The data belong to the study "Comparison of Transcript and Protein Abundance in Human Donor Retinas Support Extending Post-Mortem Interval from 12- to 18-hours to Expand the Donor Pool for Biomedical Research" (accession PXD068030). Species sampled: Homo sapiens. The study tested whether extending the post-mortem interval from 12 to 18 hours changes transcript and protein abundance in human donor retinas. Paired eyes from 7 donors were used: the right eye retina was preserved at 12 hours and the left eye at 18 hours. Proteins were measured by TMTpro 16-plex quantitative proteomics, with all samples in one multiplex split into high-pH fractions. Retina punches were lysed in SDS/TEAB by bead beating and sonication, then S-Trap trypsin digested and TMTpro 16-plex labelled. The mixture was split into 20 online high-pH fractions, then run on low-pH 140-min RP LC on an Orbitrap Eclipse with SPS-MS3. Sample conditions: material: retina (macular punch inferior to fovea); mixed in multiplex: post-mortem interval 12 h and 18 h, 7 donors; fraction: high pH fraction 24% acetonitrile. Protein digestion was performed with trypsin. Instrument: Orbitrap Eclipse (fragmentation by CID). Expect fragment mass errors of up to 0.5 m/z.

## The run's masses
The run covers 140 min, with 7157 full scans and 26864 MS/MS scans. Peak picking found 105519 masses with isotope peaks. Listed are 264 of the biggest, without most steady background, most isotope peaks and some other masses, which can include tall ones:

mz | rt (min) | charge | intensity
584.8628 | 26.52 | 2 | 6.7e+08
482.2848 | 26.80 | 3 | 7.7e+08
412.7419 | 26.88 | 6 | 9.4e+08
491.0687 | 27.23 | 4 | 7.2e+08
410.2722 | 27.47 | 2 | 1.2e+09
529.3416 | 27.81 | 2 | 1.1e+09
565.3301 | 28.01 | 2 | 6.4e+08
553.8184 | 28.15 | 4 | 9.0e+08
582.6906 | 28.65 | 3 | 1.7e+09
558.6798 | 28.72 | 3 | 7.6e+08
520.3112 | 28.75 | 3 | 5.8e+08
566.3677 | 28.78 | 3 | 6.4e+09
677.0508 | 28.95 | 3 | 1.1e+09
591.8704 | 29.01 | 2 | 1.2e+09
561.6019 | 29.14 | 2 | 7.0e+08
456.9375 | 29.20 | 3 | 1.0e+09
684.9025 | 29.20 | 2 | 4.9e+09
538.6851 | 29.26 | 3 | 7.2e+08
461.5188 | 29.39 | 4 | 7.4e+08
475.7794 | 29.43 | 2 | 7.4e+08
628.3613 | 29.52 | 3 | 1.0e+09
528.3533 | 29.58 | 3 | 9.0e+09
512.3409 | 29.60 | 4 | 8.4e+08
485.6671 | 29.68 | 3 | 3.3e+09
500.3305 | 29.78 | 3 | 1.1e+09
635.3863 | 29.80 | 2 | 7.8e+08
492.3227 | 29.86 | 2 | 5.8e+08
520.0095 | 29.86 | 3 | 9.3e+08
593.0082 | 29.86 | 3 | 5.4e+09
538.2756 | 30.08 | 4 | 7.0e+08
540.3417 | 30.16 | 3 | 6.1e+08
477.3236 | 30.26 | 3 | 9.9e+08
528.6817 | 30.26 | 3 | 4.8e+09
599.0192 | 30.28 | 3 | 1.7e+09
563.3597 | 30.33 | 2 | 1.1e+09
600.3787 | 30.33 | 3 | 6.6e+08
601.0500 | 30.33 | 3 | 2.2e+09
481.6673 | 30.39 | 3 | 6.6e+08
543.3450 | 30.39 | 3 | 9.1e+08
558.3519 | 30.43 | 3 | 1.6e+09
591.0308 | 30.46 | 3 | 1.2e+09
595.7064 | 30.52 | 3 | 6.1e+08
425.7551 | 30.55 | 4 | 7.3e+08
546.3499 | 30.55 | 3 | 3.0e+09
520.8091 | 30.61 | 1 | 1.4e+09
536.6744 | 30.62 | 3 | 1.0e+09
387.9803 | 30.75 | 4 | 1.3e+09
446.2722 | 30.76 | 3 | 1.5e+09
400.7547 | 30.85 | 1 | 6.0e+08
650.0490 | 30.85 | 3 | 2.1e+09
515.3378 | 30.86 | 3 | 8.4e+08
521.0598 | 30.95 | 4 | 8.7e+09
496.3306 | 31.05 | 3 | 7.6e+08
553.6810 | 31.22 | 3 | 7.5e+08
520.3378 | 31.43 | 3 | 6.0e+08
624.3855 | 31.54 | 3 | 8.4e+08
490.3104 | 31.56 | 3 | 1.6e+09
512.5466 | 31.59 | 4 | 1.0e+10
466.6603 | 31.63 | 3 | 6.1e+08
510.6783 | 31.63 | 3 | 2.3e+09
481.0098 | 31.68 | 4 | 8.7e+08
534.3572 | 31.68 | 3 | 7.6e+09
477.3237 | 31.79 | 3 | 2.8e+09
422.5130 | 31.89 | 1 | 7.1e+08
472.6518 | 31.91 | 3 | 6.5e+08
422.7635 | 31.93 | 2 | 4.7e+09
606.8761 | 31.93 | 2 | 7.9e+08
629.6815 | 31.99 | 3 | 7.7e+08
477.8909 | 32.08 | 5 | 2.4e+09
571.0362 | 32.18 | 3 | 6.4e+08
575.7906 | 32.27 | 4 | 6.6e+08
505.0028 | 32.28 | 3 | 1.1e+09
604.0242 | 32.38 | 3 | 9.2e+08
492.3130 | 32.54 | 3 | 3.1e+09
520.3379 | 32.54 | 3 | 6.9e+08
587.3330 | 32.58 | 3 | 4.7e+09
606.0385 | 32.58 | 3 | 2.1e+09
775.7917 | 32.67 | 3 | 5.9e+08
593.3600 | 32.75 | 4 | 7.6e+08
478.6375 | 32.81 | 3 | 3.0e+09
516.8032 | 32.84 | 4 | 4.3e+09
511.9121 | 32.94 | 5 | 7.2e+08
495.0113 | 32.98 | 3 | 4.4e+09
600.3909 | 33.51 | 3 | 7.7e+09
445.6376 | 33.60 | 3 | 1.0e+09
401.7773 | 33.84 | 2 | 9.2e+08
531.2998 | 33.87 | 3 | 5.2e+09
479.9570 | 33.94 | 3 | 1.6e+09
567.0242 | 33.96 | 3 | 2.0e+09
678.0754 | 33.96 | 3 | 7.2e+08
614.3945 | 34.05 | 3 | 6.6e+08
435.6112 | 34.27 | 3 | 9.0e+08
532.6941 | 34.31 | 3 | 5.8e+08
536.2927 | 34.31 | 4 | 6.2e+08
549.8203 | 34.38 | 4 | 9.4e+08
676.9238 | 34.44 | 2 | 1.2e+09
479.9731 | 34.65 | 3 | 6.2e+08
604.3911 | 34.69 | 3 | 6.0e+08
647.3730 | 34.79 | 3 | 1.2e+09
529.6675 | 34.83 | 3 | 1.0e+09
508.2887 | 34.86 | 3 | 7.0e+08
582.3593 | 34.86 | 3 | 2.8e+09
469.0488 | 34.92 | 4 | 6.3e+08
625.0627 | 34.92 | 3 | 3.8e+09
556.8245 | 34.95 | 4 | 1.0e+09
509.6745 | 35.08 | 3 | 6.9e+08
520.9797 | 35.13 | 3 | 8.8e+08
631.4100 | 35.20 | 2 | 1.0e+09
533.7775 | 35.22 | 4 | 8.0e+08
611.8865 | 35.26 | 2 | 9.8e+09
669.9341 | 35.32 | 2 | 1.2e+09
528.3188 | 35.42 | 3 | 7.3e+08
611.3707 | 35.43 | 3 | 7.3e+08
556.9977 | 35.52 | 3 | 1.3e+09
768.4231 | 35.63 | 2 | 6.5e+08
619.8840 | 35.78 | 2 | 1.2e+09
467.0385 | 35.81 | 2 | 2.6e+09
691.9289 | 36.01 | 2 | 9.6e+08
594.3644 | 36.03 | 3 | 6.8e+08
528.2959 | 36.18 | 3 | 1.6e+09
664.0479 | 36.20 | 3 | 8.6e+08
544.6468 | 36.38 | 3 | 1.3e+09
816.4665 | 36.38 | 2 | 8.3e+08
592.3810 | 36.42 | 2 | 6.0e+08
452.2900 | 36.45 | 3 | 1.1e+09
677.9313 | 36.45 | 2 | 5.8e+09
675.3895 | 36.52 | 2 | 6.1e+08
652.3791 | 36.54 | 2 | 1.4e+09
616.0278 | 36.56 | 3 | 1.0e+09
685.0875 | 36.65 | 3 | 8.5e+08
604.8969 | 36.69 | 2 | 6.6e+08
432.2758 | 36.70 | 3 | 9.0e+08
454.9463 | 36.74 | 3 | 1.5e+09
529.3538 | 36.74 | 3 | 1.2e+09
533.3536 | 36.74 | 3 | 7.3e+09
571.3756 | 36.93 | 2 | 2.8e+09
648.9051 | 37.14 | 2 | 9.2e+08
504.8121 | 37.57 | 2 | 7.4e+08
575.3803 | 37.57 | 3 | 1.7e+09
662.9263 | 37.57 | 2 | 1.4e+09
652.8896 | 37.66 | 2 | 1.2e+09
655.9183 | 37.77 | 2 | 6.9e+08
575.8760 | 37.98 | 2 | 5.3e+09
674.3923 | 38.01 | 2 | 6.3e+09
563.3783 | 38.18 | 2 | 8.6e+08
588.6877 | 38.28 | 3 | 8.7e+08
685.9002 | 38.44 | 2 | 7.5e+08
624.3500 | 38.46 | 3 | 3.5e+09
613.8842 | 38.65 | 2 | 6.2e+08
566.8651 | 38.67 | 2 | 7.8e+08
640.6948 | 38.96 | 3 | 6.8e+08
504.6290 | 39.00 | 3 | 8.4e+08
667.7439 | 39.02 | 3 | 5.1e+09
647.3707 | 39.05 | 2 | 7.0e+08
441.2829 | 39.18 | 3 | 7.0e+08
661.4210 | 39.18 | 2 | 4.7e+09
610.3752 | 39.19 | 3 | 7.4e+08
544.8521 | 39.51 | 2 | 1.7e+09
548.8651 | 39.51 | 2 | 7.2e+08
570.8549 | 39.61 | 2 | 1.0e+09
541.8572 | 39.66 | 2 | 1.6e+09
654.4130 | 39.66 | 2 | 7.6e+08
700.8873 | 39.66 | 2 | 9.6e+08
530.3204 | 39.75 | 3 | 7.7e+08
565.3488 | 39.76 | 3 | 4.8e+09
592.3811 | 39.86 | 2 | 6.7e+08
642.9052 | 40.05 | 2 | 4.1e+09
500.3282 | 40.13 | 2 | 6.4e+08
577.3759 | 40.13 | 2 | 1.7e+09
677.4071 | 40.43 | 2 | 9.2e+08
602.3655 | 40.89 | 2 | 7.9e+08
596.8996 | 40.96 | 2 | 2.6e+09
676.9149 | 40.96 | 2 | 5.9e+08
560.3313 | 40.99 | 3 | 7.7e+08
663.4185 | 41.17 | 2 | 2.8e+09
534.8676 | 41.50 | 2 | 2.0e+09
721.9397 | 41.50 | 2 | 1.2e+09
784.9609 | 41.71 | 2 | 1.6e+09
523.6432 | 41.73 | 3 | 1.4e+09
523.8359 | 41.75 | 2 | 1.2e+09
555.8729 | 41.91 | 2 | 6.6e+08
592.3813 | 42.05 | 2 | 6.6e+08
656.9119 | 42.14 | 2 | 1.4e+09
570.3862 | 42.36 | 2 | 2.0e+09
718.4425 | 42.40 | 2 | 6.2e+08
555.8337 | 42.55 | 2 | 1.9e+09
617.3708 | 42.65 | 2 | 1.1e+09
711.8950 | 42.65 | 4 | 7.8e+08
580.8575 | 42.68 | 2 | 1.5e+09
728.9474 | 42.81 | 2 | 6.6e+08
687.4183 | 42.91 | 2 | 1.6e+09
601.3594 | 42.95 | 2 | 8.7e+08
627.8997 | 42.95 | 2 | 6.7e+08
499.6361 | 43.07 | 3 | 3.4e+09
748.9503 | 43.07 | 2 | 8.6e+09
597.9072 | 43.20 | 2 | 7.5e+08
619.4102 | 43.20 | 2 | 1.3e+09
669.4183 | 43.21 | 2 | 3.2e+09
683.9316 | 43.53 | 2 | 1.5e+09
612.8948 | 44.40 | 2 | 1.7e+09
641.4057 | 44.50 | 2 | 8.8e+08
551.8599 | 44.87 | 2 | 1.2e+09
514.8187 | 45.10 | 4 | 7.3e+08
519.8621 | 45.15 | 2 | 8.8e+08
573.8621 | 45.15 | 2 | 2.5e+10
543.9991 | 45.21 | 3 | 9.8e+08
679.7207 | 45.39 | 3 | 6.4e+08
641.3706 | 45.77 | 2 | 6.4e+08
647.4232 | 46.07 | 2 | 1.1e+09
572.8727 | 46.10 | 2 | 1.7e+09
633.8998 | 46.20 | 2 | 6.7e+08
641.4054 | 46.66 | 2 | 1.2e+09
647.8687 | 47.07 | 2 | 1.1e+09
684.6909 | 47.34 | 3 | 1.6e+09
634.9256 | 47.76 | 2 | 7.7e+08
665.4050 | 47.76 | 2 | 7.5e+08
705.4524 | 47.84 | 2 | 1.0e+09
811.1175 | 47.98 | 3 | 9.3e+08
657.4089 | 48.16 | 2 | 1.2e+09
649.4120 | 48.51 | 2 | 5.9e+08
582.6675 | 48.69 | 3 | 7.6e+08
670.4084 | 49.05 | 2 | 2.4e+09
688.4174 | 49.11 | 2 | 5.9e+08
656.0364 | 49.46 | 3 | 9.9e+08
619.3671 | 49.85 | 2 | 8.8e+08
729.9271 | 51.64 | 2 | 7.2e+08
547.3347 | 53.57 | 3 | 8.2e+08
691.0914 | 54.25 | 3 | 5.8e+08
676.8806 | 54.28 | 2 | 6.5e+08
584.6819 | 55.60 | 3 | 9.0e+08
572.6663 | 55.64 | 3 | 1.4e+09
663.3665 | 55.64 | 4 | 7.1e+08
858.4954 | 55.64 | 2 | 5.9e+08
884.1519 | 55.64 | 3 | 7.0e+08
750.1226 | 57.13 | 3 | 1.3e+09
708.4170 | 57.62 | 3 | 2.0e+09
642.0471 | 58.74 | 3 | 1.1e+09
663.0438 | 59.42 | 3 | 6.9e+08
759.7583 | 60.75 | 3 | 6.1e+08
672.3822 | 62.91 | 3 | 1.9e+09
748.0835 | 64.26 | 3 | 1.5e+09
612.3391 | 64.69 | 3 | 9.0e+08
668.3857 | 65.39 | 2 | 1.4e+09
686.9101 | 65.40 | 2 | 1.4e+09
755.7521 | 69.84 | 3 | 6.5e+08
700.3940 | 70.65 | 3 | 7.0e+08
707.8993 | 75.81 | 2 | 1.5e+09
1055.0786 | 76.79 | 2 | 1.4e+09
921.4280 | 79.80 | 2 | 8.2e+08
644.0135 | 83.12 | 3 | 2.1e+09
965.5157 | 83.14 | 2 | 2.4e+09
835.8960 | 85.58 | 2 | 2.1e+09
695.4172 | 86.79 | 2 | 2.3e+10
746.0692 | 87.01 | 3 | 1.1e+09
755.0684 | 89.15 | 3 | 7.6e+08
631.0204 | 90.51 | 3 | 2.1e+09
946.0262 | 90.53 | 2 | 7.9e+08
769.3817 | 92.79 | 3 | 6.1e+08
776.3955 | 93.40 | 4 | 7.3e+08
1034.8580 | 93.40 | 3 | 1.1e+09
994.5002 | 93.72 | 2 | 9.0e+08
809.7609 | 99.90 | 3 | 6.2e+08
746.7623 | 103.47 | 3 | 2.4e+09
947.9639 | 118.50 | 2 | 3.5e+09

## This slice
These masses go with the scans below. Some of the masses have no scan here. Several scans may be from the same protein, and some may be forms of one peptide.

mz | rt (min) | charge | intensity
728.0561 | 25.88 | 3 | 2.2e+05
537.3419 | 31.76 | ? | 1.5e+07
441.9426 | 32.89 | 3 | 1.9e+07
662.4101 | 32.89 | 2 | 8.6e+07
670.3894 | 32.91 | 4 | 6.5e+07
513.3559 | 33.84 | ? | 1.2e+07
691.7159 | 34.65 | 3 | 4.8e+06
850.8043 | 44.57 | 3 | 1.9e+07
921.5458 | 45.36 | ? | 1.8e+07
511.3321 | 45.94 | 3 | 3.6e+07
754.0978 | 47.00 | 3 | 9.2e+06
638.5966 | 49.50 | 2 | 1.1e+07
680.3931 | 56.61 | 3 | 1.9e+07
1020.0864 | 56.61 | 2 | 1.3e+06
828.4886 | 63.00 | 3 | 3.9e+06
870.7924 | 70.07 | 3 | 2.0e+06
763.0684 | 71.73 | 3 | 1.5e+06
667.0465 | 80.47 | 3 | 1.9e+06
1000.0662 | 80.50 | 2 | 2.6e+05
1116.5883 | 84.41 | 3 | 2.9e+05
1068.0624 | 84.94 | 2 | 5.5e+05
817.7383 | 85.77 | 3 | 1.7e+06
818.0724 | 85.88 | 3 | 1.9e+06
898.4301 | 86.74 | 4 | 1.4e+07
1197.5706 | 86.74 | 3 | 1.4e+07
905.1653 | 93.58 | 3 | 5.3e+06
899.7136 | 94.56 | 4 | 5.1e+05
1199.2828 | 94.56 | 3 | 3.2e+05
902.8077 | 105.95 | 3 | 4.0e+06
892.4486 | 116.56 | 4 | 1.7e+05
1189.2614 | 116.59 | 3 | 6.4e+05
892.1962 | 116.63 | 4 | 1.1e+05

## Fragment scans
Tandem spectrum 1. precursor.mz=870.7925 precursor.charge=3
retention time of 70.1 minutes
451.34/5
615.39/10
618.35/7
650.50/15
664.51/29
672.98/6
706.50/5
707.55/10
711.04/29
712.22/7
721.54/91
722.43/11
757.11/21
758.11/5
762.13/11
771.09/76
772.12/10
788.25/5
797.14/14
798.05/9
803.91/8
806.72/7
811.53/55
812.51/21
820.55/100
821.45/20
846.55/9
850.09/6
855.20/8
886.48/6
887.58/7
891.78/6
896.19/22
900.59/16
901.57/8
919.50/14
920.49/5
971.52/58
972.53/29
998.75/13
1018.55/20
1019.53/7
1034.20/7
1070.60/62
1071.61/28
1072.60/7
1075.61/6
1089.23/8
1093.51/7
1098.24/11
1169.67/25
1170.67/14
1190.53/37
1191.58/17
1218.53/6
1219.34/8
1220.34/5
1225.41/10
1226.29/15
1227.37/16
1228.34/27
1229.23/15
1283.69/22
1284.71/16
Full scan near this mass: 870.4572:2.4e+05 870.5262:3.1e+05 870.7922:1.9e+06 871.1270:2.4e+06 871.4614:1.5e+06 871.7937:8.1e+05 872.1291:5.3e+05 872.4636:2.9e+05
Sequences that fit: {"[TMTpro]-EALSDVVGDHNVVC[Carbamidomethyl]PVAQLAGR": "confident, 99%"}
Protein: Acetylcholinesterase (ACHE, P22303)
Peak annotations: 615.39 y6 | 618.35 b3 | 664.51 b10++ | 711.04 y13++ | 721.54 b11++ | 762.13 b12-H2O++ | 771.09 b12++ | 797.14 y15++ | 811.53 y8 | 812.51 y8 isotope | 820.55 b13++ or b5 | 846.55 y16++ | 896.19 y17++ | 900.59 b14++ | 919.50 b6 | 920.49 b6 isotope | 971.52 y9 | 972.53 y9 isotope | 998.75 b16++ | 1018.55 b7 | 1019.53 b7 isotope | 1034.20 b17++ | 1070.60 y10 | 1071.61 y10 isotope | 1075.61 b8 | 1098.24 b18++ | 1169.67 y11 | 1170.67 y11 isotope | 1190.53 b20++ or b9 | 1283.69 y12 | 1284.71 y12 isotope

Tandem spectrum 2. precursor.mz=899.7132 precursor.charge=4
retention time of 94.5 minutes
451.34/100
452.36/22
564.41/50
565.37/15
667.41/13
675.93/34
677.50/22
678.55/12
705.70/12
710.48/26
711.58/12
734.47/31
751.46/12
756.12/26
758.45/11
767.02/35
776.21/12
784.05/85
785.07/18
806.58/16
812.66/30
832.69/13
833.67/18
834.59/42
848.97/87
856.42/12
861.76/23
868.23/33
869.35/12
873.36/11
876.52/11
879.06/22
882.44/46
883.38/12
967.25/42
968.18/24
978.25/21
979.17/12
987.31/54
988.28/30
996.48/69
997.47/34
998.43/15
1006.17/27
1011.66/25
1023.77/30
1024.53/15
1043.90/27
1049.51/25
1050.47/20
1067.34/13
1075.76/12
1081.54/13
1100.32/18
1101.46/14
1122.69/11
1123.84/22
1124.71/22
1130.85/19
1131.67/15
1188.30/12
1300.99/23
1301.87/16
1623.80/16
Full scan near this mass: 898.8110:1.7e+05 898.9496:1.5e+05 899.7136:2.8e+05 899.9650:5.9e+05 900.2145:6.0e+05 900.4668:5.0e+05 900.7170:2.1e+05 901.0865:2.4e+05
Sequences that fit: {"[TMTpro]-TAC[Carbamidomethyl]GGMNPQEC[Carbamidomethyl]LPVILDVGTENEELLK[TMTpro]": "confident, 99%"}
Protein: NADP-dependent malic enzyme (ME1, P48163)
Peak annotations: 451.34 y1 | 452.36 y1 isotope | 564.41 y2 | 565.37 y2 isotope | 675.93 b10++ | 677.50 y3 | 678.55 y3 isotope | 751.46 b5 | 776.21 y11++ | 806.58 y4 | 832.69 y12++ | 882.44 b6 | 883.38 b6 isotope | 967.25 b15++ | 978.25 y15-H2O++ | 987.31 y15++ | 996.48 b7 | 997.47 b7 isotope | 1023.77 b16++ | 1043.90 y16++ | 1049.51 y6 | 1050.47 y6 isotope | 1123.84 y17++ | 1130.85 b18++ | 1188.30 y18++ | 1300.99 y20++ | 1623.80 b12

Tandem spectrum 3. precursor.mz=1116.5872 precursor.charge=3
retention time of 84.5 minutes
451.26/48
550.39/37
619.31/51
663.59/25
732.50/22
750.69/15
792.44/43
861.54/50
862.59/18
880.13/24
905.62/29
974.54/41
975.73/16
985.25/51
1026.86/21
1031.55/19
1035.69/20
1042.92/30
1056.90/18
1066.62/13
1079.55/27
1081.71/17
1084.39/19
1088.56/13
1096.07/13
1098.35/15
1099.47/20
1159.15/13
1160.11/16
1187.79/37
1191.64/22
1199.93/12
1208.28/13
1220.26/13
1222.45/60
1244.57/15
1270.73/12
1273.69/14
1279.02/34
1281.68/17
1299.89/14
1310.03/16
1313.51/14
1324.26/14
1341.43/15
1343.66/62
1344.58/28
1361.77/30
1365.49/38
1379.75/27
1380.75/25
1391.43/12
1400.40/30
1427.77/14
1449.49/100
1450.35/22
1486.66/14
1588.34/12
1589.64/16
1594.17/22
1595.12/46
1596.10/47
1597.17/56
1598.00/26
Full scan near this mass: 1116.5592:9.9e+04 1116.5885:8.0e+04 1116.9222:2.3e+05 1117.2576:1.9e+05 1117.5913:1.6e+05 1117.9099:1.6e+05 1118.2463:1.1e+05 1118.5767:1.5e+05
Sequences that fit: {"[TMTpro]-AGADIELGC[Carbamidomethyl]STPLMEAAQEGHLELVK[TMTpro]": "confident, 99%"}
Protein: Ankyrin repeat domain-containing protein 17 (ANKRD17, O75179)
Peak annotations: 451.26 y1 | 550.39 y2 | 619.31 b4 | 663.59 y3 | 732.50 b5 | 792.44 y4 | 861.54 b6 | 862.59 b6 isotope | 880.13 y13++ | 905.62 y5 | 974.54 b7 | 975.73 b7 isotope | 985.25 y15++ | 1031.55 b8 | 1035.69 y16++ | 1042.92 y6 | 1079.55 y17++ | 1081.71 y7-H2O | 1099.47 y7 | 1159.15 y18++ | 1187.79 y19++ | 1191.64 b9 | 1222.45 b21++ | 1244.57 y20++ | 1279.02 b22++ | 1299.89 y21-H2O++ | 1361.77 b11-H2O | 1365.49 y22++ | 1379.75 b11 | 1380.75 b11 isotope | 1427.77 y10 | 1449.49 b25++ | 1486.66 y25++ | 1589.64 b13

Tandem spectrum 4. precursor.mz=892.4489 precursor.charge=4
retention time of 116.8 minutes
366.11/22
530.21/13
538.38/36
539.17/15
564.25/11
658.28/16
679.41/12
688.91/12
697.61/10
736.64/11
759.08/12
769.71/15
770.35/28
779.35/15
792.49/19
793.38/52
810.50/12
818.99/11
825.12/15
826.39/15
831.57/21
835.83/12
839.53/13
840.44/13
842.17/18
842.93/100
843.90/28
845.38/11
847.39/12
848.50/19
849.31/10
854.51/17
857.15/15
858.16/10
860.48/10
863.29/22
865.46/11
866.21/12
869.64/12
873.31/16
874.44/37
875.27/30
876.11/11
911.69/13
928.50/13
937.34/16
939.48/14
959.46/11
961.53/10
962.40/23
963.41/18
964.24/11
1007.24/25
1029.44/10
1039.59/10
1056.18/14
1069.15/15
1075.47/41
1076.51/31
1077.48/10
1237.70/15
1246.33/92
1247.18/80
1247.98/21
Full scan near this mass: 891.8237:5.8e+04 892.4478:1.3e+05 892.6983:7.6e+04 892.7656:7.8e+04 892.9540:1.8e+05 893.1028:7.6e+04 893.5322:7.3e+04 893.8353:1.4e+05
Sequences that fit: {"[TMTpro]-EWLDNIPEEPILMTYELADETTGAAGGGLR picked at isotope +1": "fairly confident, 90%"}
Protein: Retinitis pigmentosa 1-like 1 protein (RP1L1, Q8IWN7)
Peak annotations: 530.21 y6 | 538.38 b6++ | 658.28 y8 | 848.50 b4 | 849.31 b4 isotope | 860.48 y10 | 962.40 b5 | 1075.47 b6 | 1076.51 b6 isotope | 1246.33 y24++

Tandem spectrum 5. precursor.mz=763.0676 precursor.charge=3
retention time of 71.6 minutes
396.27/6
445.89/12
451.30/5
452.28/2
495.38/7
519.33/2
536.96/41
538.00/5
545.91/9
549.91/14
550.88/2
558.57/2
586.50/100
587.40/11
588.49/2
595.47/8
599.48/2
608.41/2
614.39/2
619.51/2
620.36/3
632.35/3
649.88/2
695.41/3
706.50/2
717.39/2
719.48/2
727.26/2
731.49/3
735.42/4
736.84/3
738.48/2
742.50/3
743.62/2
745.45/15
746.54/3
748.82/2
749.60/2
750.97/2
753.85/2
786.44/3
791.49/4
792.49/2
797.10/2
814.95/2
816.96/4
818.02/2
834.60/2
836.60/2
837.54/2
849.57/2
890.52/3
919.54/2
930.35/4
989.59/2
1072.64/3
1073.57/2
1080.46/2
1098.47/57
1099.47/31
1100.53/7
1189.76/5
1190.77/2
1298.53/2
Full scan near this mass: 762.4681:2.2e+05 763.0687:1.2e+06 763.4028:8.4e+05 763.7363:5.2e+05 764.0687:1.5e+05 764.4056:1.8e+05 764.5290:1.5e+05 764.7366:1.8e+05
Sequences that fit: {"[TMTpro]-TVTNAVVTVPAYFN[Deamidated]DSQR": "leaning, 75%", "[TMTpro]-TVTNAVVTVPAYFNDSQ[Deamidated]R": "doubtful, 15%"}
Protein: Heat shock cognate 71 kDa protein (HSPA8, P11142)
Peak annotations under the best match: 445.89 b6++ | 545.91 b8++ | 549.91 y9++ | 586.50 b9-H2O++ | 595.47 b9++ | 620.36 y5 | 791.49 b5 | 792.49 b5 isotope | 834.60 b13++ | 890.52 b6 | 930.35 y7 | 1072.64 b8-H2O | 1073.57 b8-H2O isotope | 1098.47 y9 | 1099.47 y9 isotope | 1189.76 b9 | 1190.77 b9 isotope

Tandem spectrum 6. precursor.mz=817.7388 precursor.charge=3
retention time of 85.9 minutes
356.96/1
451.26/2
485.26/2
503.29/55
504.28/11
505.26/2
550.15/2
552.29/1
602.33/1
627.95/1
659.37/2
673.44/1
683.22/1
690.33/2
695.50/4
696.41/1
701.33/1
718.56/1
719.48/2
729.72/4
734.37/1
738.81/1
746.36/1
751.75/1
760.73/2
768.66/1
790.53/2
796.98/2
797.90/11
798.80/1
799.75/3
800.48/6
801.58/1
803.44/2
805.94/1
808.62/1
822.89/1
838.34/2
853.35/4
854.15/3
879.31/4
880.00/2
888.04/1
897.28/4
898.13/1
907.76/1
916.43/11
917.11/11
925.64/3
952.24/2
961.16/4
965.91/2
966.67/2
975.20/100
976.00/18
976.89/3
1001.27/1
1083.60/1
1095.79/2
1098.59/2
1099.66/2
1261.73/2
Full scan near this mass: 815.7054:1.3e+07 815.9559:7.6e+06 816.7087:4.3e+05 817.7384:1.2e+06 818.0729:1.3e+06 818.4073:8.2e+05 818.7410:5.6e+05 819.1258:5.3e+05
Sequences that fit: {"[TMTpro]-SLEGFFIYEEEGSGVPGSSR": "fairly confident, 90%"}
Protein: Raftlin-2 (RFTN2, Q52LD8)
Peak annotations: 503.29 y5 | 504.28 y5 isotope | 659.37 y7 | 760.73 b10++ | 803.44 y9 | 853.35 b12++ | 897.28 b13++ | 916.43 b14-H2O++ | 925.64 b14++ | 975.20 b15++ | 1098.59 b7 | 1099.66 b7 isotope

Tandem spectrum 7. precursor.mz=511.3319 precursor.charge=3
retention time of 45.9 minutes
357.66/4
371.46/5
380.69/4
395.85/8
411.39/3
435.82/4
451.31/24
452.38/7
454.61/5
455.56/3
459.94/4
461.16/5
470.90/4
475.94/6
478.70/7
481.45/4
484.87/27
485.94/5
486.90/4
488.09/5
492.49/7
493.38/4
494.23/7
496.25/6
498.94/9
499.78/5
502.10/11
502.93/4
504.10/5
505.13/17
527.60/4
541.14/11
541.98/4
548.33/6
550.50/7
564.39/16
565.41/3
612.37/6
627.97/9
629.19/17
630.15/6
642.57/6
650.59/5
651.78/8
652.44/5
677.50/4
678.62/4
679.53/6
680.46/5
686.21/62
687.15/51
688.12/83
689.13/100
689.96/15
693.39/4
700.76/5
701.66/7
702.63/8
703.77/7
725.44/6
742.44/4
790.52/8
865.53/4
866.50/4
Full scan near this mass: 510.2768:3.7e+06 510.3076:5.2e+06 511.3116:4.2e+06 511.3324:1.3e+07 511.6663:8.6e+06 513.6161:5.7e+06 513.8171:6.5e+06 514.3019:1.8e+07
Sequences that fit: not identified

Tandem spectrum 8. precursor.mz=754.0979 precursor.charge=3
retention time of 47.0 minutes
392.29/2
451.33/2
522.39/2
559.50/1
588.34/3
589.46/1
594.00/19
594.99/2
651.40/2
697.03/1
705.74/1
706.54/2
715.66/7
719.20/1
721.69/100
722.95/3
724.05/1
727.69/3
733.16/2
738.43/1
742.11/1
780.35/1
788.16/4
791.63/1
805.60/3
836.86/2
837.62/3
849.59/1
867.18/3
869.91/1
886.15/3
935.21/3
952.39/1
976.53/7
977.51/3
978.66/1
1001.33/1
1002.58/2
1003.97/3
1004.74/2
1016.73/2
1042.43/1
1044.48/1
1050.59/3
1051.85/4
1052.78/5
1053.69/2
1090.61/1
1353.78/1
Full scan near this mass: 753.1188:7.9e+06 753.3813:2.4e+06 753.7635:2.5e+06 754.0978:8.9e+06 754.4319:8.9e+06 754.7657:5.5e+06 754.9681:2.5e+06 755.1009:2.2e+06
Sequences that fit: {"[TMTpro]-SPVPK[TMTpro]S[Phospho]PVEEAK[TMTpro]": "confident, 99%"}
Protein: Neurofilament medium polypeptide (NEFM, P07197)
Peak annotations: 451.33 y1 | 588.34 b3 | 589.46 b3 isotope | 594.00 b6-H3PO4++ | 651.40 y3 | 721.69 precursor-H3PO4+++ | 788.16 y9-H3PO4++ | 805.60 b9++ | 836.86 y9++ | 886.15 y11-H3PO4++ | 935.21 y11++ | 976.53 y6 | 977.51 y6 isotope

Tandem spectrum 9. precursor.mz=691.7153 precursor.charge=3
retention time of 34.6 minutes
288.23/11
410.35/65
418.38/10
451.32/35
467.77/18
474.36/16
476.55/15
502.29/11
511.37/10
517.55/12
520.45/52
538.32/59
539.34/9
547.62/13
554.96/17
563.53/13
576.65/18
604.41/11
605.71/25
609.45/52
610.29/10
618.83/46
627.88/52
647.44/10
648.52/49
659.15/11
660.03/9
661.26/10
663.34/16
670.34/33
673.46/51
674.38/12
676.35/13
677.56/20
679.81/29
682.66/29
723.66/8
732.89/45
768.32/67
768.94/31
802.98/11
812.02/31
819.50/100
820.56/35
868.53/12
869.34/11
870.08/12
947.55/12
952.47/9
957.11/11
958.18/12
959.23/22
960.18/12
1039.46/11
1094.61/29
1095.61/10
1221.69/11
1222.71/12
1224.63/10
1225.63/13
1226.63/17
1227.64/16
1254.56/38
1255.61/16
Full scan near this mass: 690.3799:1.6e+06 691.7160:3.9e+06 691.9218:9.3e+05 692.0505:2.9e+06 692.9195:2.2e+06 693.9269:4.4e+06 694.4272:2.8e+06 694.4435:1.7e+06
Sequences that fit: {"[Acetyl]-SESSSK[TMTpro]SSQPLASK[TMTpro]": "confident, 99%"}
Protein: High mobility group protein HMG-I/HMG-Y (HMGA1, P17096)
Peak annotations: 410.35 y5++ | 451.32 y1 | 474.36 y6++ | 511.37 b7-H2O++ | 520.45 b7++ | 538.32 y2 | 539.34 y2 isotope | 554.96 b8-H2O++ | 609.45 y3 | 610.29 y3 isotope | 618.83 b9-H2O++ | 627.88 b9++ | 676.35 b10++ | 732.89 b11++ | 768.32 b12++ | 802.98 b13-H2O++ | 812.02 b13++ | 819.50 y5 | 820.56 y5 isotope | 947.55 y6 | 952.47 b6 | 1039.46 b7 | 1254.56 b9 | 1255.61 b9 isotope

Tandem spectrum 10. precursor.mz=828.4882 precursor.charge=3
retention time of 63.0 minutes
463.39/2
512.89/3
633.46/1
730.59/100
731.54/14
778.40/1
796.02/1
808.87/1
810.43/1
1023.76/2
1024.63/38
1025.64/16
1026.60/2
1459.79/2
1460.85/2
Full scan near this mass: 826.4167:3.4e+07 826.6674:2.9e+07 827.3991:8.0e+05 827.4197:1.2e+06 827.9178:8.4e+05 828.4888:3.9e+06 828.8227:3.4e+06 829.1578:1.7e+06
Sequences that fit: {"[TMTpro]-PAGPVQAVPPPPPVPTEPK[TMTpro]": "tentative, 60%"}
Protein: Splicing factor 3A subunit 1 (SF3A1, Q15459), if the peptide is right
Peak annotations: 463.39 b7++ | 512.89 b8++ | 730.59 y11++ | 778.40 y4 | 1024.63 b8 | 1025.64 b8 isotope | 1459.79 y11 | 1460.85 y11 isotope

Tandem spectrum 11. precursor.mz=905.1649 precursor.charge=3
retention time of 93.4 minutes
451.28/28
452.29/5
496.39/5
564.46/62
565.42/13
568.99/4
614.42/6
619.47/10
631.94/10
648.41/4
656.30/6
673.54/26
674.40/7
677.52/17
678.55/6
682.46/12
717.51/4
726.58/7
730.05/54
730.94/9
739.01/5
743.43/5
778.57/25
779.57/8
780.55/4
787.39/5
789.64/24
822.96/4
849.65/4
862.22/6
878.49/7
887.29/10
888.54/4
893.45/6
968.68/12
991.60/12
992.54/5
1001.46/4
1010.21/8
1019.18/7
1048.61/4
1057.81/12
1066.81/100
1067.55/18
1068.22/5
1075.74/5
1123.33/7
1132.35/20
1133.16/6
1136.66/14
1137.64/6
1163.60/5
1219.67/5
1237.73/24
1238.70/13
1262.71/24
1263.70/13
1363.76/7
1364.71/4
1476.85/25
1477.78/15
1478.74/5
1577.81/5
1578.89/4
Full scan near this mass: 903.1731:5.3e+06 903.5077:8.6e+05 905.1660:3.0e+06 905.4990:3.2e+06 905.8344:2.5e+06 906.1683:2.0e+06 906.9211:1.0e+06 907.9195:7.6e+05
Sequences that fit: {"[TMTpro]-MLVDDIGDVTITN[Deamidated]DGATILK[TMTpro]": "fairly confident, 95%"}
Protein: T-complex protein 1 subunit alpha (TCP1, P17987)
Peak annotations: 451.28 y1 | 452.29 y1 isotope | 564.46 y2 | 565.42 y2 isotope | 568.99 y8++ | 619.47 y9++ | 631.94 b9++ | 648.41 b3 | 673.54 b10-H2O++ | 677.52 y3 | 678.55 y3 isotope | 682.46 b10++ | 717.51 y11-H2O++ | 726.58 y11++ | 730.05 b11-H2O++ | 739.01 b11++ | 778.57 y4 | 779.57 y4 isotope | 789.64 b12++ | 849.65 y5 | 862.22 y14++ | 878.49 b5 | 968.68 b16++ | 991.60 b6 | 992.54 b6 isotope | 1010.21 b17-H2O++ | 1019.18 b17++ | 1048.61 b7 | 1066.81 b18-H2O++ | 1075.74 b18++ | 1132.35 b19++ | 1136.66 y8 | 1137.64 y8 isotope | 1163.60 b8 | 1219.67 y9-H2O | 1237.73 y9 | 1238.70 y9 isotope | 1262.71 b9 | 1263.70 b9 isotope | 1363.76 b10 | 1364.71 b10 isotope | 1476.85 b11 | 1477.78 b11 isotope | 1577.81 b12 | 1578.89 b12 isotope

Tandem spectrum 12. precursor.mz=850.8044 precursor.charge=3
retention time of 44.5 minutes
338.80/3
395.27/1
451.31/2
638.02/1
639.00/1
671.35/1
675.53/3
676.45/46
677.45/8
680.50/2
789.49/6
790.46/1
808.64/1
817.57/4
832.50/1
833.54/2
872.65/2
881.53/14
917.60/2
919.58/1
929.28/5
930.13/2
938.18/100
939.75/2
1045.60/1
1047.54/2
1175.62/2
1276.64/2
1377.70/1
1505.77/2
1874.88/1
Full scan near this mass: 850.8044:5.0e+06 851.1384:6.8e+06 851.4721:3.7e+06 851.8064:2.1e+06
Sequences that fit: {"[TMTpro]-VMQQQQQTTQQQLPQK[TMTpro]": "confident, 99%"}
Protein: Splicing factor 3A subunit 1 (SF3A1, Q15459)
Peak annotations: 338.80 y3++ | 451.31 y1 | 676.45 y3 | 677.45 y3 isotope | 789.49 y4 | 790.46 y4 isotope | 817.57 b11++ | 881.53 b12++ | 917.60 y5 | 929.28 b13-H2O++ | 938.18 b13++ | 1045.60 y6 | 1047.54 b6 | 1175.62 b7 | 1276.64 b8 | 1377.70 b9 | 1505.77 b10 | 1874.88 b13

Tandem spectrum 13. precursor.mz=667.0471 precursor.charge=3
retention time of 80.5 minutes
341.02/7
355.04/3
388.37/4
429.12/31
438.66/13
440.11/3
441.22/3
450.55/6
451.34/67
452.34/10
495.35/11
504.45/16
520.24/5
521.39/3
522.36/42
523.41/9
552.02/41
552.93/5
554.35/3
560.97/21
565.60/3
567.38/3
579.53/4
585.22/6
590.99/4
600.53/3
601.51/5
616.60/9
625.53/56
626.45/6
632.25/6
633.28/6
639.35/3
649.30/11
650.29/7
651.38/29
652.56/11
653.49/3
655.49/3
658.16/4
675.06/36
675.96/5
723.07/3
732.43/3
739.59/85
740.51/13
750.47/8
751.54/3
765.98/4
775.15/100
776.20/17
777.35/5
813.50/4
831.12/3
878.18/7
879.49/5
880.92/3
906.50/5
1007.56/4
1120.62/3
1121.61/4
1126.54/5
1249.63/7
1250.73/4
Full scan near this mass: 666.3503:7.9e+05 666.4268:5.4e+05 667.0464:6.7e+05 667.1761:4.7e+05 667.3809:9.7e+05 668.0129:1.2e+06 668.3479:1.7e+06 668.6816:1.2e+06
Sequences that fit: {"[TMTpro]-DLPFETLEVEAK[TMTpro]": "confident, 99%"}
Protein: Large ribosomal subunit protein mL39 (MRPL39, Q9NYK5)
Peak annotations: 451.34 y1 | 452.34 y1 isotope | 495.35 b6-H2O++ | 504.45 b6++ | 522.36 y2 | 523.41 y2 isotope | 552.02 b7-H2O++ | 560.97 b7++ | 616.60 b8-H2O++ | 625.53 b8++ | 651.38 y3 | 652.56 y3 isotope | 675.06 b9++ | 732.43 y4-H2O | 739.59 b10++ | 750.47 y4 | 751.54 y4 isotope | 775.15 b11++ | 879.49 y5 | 906.50 b5 | 1007.56 b6 | 1120.62 b7 | 1249.63 b8 | 1250.73 b8 isotope

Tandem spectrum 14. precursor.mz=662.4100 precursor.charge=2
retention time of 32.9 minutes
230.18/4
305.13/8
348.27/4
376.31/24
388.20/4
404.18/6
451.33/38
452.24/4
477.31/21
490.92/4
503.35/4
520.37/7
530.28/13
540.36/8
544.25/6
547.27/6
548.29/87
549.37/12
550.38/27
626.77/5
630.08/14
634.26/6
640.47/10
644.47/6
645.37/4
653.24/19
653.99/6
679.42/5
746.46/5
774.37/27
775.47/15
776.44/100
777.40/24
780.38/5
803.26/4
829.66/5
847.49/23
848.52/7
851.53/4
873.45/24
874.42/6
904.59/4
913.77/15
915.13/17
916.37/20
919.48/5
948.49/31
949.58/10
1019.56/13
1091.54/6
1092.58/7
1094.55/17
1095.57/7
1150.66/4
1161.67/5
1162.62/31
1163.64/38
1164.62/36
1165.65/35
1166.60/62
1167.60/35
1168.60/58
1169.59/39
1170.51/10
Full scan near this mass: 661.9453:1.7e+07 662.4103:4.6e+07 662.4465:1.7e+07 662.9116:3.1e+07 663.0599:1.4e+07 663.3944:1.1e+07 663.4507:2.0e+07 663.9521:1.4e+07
Sequences that fit: {"[TMTpro]-ATAPEVK[TMTpro]": "confident, 99%"}
Protein: Neurofilament medium polypeptide (NEFM, P07197)
Peak annotations: 348.27 a1 | 376.31 b1 | 451.33 y1 | 452.24 y1 isotope | 477.31 b2 | 520.37 a3 | 530.28 b3-H2O | 548.29 b3 | 549.37 b3 isotope | 550.38 y2 | 645.37 b4 | 653.24 precursor-H2O++ | 679.42 y3 | 746.46 a5 | 774.37 b5 | 775.47 b5 isotope | 776.44 y4 | 777.40 y4 isotope | 847.49 y5 | 848.52 y5 isotope | 873.45 b6 | 874.42 b6 isotope | 948.49 y6 | 949.58 y6 isotope

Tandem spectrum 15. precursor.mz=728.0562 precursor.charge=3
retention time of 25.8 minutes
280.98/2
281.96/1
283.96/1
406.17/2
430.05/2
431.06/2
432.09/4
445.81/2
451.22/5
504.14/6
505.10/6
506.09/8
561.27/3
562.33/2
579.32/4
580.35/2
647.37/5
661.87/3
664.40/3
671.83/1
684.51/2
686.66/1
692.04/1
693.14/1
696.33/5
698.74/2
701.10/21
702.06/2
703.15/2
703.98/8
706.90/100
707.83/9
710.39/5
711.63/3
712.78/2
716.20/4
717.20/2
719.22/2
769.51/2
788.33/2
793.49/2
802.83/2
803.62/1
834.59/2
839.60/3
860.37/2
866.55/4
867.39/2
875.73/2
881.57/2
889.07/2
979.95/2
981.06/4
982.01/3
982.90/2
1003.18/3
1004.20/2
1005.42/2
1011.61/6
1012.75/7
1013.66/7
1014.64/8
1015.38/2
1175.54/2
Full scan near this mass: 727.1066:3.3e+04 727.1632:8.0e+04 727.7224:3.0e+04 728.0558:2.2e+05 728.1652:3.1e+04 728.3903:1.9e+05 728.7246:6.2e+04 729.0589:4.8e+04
Sequences that fit: {"[TMTpro]-TVAASGGGGVNM[Oxidation]GSHQK[TMTpro]": "fairly confident, 90%"}
Protein: Gamma-adducin (ADD3, Q9UEY8)
Peak annotations: 451.22 y1 | 504.14 y6++ | 505.10 b2 | 579.32 y2 | 580.35 y2 isotope | 647.37 b4 | 661.87 b12++ | 696.33 y11++ | 839.60 y15++ | 866.55 b16++

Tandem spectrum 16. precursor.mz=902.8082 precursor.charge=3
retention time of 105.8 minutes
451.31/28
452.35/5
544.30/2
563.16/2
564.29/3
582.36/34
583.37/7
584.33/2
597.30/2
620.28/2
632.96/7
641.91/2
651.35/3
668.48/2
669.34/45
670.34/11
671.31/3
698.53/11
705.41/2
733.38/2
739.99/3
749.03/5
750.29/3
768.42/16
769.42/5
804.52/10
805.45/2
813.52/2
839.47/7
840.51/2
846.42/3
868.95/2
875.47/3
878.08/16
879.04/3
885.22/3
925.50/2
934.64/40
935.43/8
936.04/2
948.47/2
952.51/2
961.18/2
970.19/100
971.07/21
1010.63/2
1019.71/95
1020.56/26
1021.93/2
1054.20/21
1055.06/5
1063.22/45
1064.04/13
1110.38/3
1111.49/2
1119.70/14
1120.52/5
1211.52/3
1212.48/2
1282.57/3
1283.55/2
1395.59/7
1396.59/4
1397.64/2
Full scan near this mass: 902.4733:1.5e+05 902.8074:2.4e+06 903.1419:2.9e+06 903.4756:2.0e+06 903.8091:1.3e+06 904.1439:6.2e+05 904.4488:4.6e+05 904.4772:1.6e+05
Sequences that fit: {"[TMTpro]-SEM[Oxidation]EEALTAITEELAVSMK[TMTpro]": "confident, 99%"}
Protein: Neurofilament medium polypeptide (NEFM, P07197)
Peak annotations: 451.31 y1 | 452.35 y1 isotope | 564.29 y2-H2O | 582.36 y2 | 583.37 y2 isotope | 632.96 b9-H2O++ | 641.91 b9++ | 651.35 y3-H2O | 669.34 y3 | 670.34 y3 isotope | 698.53 b10++ | 768.42 y4 | 769.42 y4 isotope | 804.52 b12-H2O++ | 813.52 b12++ | 839.47 y5 | 840.51 y5 isotope | 846.42 y13-H2O++ | 868.95 b13-H2O++ | 878.08 b13++ | 934.64 b14++ | 952.51 y6 | 970.19 b15++ | 1010.63 b16-H2O++ | 1019.71 b16++ | 1054.20 b17-H2O++ | 1063.22 b17++ | 1110.38 b7 | 1111.49 b7 isotope | 1119.70 b18-H2O++ | 1211.52 b8 | 1212.48 b8 isotope | 1282.57 b9 | 1283.55 b9 isotope | 1395.59 b10 | 1396.59 b10 isotope

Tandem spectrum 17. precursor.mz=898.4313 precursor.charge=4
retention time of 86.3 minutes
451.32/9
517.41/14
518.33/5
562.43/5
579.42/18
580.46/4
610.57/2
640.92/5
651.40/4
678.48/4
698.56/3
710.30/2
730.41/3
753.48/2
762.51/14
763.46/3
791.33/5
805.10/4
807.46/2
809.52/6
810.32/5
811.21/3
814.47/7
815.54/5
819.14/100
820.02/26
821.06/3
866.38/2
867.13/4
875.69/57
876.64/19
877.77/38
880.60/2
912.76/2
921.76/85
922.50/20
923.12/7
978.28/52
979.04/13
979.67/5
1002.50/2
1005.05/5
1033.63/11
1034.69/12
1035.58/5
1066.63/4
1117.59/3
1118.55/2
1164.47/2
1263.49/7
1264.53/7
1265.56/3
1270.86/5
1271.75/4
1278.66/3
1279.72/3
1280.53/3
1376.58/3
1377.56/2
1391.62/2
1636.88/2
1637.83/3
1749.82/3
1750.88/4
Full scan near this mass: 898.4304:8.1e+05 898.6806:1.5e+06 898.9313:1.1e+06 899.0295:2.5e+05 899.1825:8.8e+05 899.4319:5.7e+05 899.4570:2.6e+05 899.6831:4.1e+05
Sequences that fit: {"[TMTpro]-SQMYSTDYDQILPDC[Carbamidomethyl]YSWPEEVQK[TMTpro]": "confident, 99%"}
Protein: NADP-dependent malic enzyme (ME1, P48163)
Peak annotations: 451.32 y1 | 517.41 y6++ | 562.43 y2-NH3 | 579.42 y2 | 580.46 y2 isotope | 610.57 y7++ | 651.40 b3 | 678.48 y3 | 762.51 b10++ | 807.46 y4 | 814.47 b4 | 819.14 b11++ | 875.69 b12++ | 921.76 y12++ | 978.28 y13++ | 1002.50 b6 | 1033.63 y6 | 1034.69 y14++ | 1117.59 b7 | 1118.55 b7 isotope | 1280.53 b8 | 1636.88 b11 | 1749.82 b12 | 1750.88 b12 isotope

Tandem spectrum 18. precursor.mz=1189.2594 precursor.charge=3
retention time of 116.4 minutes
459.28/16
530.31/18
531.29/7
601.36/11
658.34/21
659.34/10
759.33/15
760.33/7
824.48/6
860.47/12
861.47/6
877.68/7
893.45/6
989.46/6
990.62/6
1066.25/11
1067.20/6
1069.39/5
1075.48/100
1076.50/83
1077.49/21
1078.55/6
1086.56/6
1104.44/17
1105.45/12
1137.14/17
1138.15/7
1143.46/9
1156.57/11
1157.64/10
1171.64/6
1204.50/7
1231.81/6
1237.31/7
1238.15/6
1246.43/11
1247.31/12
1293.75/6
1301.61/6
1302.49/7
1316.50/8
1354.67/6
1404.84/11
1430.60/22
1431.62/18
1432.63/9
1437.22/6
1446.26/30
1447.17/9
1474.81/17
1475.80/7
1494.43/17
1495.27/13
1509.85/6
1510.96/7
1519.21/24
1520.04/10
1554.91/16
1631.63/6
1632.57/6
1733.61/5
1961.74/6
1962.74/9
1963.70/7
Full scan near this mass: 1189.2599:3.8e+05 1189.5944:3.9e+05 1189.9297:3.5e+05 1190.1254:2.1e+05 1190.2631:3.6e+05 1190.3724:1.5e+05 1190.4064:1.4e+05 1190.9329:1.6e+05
Sequences that fit: {"[TMTpro]-EWLDNIPEEPILMTYELADETTGAAGGGLR": "fairly confident, 90%"}
Protein: Retinitis pigmentosa 1-like 1 protein (RP1L1, Q8IWN7)
Peak annotations: 459.28 y5 | 530.31 y6 | 531.29 y6 isotope | 601.36 y7 | 658.34 y8 | 659.34 y8 isotope | 759.33 y9 | 760.33 y9 isotope | 860.47 y10 | 861.47 y10 isotope | 989.46 y11 | 1066.25 b15-H2O++ | 1075.48 b6 or b15++ | 1086.56 y12-H2O | 1104.44 y12 | 1105.45 y12 isotope | 1231.81 b18++ | 1237.31 y24-H2O++ | 1246.43 y24++ | 1293.75 y25-H2O++ | 1301.61 b8 | 1302.49 y25++ | 1430.60 b9 | 1431.62 b9 isotope | 1519.21 b24++

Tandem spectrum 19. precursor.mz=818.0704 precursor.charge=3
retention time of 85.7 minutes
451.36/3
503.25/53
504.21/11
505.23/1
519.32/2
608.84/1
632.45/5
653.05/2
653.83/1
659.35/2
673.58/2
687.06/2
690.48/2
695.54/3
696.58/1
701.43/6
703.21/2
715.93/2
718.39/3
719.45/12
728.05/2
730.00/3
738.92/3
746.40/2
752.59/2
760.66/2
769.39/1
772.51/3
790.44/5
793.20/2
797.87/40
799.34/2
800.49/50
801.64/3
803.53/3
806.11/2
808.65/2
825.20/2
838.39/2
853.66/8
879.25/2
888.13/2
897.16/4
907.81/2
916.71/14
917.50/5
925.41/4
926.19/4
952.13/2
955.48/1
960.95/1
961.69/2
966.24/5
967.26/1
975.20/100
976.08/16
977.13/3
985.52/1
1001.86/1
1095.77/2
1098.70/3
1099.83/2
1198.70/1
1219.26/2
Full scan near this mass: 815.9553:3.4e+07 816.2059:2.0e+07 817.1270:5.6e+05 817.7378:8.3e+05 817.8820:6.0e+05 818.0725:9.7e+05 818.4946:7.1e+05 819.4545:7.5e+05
Sequences that fit: {"[TMTpro]-SLEGFFIYEEEGSGVPGSSR picked at isotope +1": "fairly confident, 90%"}
Protein: Raftlin-2 (RFTN2, Q52LD8)
Peak annotations: 503.25 y5 | 504.21 y5 isotope | 659.35 y7 | 803.53 y9 | 853.66 b12++ | 897.16 b13++ | 916.71 b14-H2O++ | 925.41 b14++ | 975.20 b15++ | 1098.70 b7 | 1099.83 b7 isotope

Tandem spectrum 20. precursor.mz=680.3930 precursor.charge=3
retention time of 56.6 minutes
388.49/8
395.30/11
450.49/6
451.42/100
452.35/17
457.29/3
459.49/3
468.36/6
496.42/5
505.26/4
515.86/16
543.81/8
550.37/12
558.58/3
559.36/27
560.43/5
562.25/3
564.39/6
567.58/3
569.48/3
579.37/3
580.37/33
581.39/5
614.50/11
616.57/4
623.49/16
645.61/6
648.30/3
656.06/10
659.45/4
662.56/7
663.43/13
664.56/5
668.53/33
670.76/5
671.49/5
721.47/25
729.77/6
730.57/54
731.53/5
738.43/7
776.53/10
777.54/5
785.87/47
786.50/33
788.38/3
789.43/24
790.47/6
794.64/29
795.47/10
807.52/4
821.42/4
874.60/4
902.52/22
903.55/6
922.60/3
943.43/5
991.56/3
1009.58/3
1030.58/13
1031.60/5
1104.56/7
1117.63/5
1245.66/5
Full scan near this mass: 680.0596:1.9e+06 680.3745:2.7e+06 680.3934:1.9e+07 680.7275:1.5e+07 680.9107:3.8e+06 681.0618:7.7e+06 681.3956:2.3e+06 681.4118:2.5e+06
Sequences that fit: {"[TMTpro]-NQELLQSQLTEK[TMTpro]": "confident, 99%"}
Protein: General vesicular transport factor p115 (USO1, O60763)
Peak annotations: 395.30 b4++ | 451.42 y1 | 452.35 y1 isotope | 505.26 y6++ | 515.86 b6++ | 550.37 b7-H2O++ | 559.36 b7++ | 569.48 y7++ | 580.37 y2 | 581.39 y2 isotope | 614.50 b8-H2O++ | 623.49 b8++ | 648.30 a3 | 663.43 y3-H2O | 664.56 y3-H2O isotope | 721.47 b10-H2O++ | 730.57 b10++ | 776.53 y4-H2O | 785.87 b11-H2O++ | 789.43 b4 | 790.47 b4 isotope | 794.64 y4 | 795.47 y4 isotope | 902.52 b5 | 903.55 b5 isotope | 922.60 y5 | 991.56 y6-H2O | 1009.58 y6 | 1030.58 b6 | 1031.60 b6 isotope | 1117.63 b7 | 1245.66 b8

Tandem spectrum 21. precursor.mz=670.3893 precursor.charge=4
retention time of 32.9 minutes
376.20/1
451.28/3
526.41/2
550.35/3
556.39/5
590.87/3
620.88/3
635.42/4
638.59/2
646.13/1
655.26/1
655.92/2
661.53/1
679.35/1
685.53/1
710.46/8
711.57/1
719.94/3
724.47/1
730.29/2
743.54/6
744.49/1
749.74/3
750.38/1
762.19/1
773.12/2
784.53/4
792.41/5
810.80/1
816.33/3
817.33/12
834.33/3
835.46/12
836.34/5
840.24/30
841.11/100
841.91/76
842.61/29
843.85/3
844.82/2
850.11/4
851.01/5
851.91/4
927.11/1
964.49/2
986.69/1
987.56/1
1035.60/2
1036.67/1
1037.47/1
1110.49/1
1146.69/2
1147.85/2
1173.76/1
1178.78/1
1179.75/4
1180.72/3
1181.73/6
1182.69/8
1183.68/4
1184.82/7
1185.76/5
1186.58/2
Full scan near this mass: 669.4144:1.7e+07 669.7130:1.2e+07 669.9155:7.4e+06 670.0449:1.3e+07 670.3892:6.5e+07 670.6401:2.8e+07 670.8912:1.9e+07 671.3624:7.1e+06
Sequences that fit: {"[TMTpro]-GEQK[TMTpro]EEEEK[TMTpro]EVK[TMTpro]": "fairly confident, 90%"}
Protein: Neurofilament medium polypeptide (NEFM, P07197)
Peak annotations: 451.28 y1 | 550.35 y2 | 556.39 y4++ | 590.87 b5++ | 620.88 y5++ | 710.46 b10+++ | 719.94 b7++ | 784.53 b8++

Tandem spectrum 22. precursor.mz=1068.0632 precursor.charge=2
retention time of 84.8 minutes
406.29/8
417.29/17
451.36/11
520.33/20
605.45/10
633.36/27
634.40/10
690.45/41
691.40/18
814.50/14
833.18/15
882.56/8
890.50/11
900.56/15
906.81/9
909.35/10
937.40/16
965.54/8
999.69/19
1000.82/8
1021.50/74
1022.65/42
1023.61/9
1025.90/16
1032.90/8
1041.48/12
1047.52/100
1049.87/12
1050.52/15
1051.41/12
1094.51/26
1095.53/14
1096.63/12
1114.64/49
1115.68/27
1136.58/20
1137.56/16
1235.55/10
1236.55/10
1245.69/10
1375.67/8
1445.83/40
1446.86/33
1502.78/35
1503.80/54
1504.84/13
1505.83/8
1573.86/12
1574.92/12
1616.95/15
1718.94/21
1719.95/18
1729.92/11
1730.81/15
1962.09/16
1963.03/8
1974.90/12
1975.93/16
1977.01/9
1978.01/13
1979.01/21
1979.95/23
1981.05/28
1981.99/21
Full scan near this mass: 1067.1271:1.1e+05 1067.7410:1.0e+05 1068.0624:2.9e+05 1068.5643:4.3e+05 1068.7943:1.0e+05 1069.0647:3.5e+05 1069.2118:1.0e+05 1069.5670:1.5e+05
Sequences that fit: {"[TMTpro]-TNLGPIVDMC[Carbamidomethyl]VVDLER": "confident, 99%"}
Protein: DNA damage-binding protein 1 (DDB1, Q16531)
Peak annotations: 406.29 b1 | 417.29 y3 | 520.33 b2 | 605.45 a3 | 633.36 b3 | 634.40 b3 isotope | 690.45 b4 | 691.40 b4 isotope | 882.56 b6-H2O | 890.50 y7 | 900.56 b6 | 999.69 b7 | 1000.82 b7 isotope | 1021.50 y8 | 1022.65 y8 isotope | 1114.64 b8 | 1115.68 b8 isotope | 1136.58 y9 | 1137.56 y9 isotope | 1235.55 y10 | 1245.69 b9 | 1445.83 y12 | 1446.86 y12 isotope | 1502.78 y13 | 1504.84 b11 | 1505.83 b11 isotope | 1718.94 b13 | 1719.95 b13 isotope | 1729.92 y15

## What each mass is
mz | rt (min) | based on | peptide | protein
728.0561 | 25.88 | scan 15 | [TMTpro]-TVAASGGGGVNM[Oxidation]GSHQK[TMTpro] | ADD3
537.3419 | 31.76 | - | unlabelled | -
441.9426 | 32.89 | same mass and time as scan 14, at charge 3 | [TMTpro]-ATAPEVK[TMTpro] | NEFM
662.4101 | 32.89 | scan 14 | [TMTpro]-ATAPEVK[TMTpro] | NEFM
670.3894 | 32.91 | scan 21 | [TMTpro]-GEQK[TMTpro]EEEEK[TMTpro]EVK[TMTpro] | NEFM
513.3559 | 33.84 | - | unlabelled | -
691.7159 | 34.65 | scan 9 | [Acetyl]-SESSSK[TMTpro]SSQPLASK[TMTpro] | HMGA1
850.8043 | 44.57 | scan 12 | [TMTpro]-VMQQQQQTTQQQLPQK[TMTpro] | SF3A1
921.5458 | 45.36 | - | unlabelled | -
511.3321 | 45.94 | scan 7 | unlabelled | -
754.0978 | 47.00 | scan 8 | [TMTpro]-SPVPK[TMTpro]S[Phospho]PVEEAK[TMTpro] | NEFM
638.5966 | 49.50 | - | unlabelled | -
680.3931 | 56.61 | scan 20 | [TMTpro]-NQELLQSQLTEK[TMTpro] | USO1
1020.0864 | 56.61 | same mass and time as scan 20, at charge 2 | [TMTpro]-NQELLQSQLTEK[TMTpro] | USO1
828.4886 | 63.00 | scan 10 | [TMTpro]-PAGPVQAVPPPPPVPTEPK[TMTpro] (uncertain) | SF3A1, if the peptide is right
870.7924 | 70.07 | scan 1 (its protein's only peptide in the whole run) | [TMTpro]-EALSDVVGDHNVVC[Carbamidomethyl]PVAQLAGR | ACHE (rests on one peptide)
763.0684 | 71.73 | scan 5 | [TMTpro]-TVTNAVVTVPAYFN[Deamidated]DSQR (site uncertain) | HSPA8
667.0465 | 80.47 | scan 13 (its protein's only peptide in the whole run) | [TMTpro]-DLPFETLEVEAK[TMTpro] | MRPL39 (rests on one peptide)
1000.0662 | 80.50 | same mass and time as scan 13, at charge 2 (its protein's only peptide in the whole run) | [TMTpro]-DLPFETLEVEAK[TMTpro] | MRPL39 (rests on one peptide)
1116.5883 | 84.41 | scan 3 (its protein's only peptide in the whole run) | [TMTpro]-AGADIELGC[Carbamidomethyl]STPLMEAAQEGHLELVK[TMTpro] | ANKRD17 (rests on one peptide)
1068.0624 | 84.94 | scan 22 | [TMTpro]-TNLGPIVDMC[Carbamidomethyl]VVDLER | DDB1
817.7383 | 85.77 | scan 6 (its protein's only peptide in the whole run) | [TMTpro]-SLEGFFIYEEEGSGVPGSSR | RFTN2 (rests on one peptide)
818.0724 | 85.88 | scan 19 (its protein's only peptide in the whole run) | [TMTpro]-SLEGFFIYEEEGSGVPGSSR picked at isotope +1 | RFTN2 (rests on one peptide)
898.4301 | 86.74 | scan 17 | [TMTpro]-SQMYSTDYDQILPDC[Carbamidomethyl]YSWPEEVQK[TMTpro] | ME1
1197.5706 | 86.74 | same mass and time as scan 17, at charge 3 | [TMTpro]-SQMYSTDYDQILPDC[Carbamidomethyl]YSWPEEVQK[TMTpro] | ME1
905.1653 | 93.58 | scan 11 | [TMTpro]-MLVDDIGDVTITN[Deamidated]DGATILK[TMTpro] | TCP1
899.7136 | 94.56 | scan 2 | [TMTpro]-TAC[Carbamidomethyl]GGMNPQEC[Carbamidomethyl]LPVILDVGTENEELLK[TMTpro] | ME1
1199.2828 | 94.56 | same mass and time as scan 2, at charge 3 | [TMTpro]-TAC[Carbamidomethyl]GGMNPQEC[Carbamidomethyl]LPVILDVGTENEELLK[TMTpro] | ME1
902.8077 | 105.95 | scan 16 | [TMTpro]-SEM[Oxidation]EEALTAITEELAVSMK[TMTpro] | NEFM
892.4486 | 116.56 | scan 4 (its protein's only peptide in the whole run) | [TMTpro]-EWLDNIPEEPILMTYELADETTGAAGGGLR picked at isotope +1 | RP1L1 (rests on one peptide)
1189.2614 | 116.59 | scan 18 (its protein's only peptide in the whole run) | [TMTpro]-EWLDNIPEEPILMTYELADETTGAAGGGLR | RP1L1 (rests on one peptide)
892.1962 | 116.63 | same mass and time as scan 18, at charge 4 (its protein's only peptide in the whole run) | [TMTpro]-EWLDNIPEEPILMTYELADETTGAAGGGLR | RP1L1 (rests on one peptide)

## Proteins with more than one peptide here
- Scans 2 and 17: 2 peptides of NADP-dependent malic enzyme (ME1, P48163). These scans cover residues 178-204 and 542-565 of its 572 residues.
- Scans 8, 14, 16 and 21: 4 peptides of Neurofilament medium polypeptide (NEFM, P07197). These scans cover residues 467-485, 515-521, 680-691 and 699-710 of its 916 residues.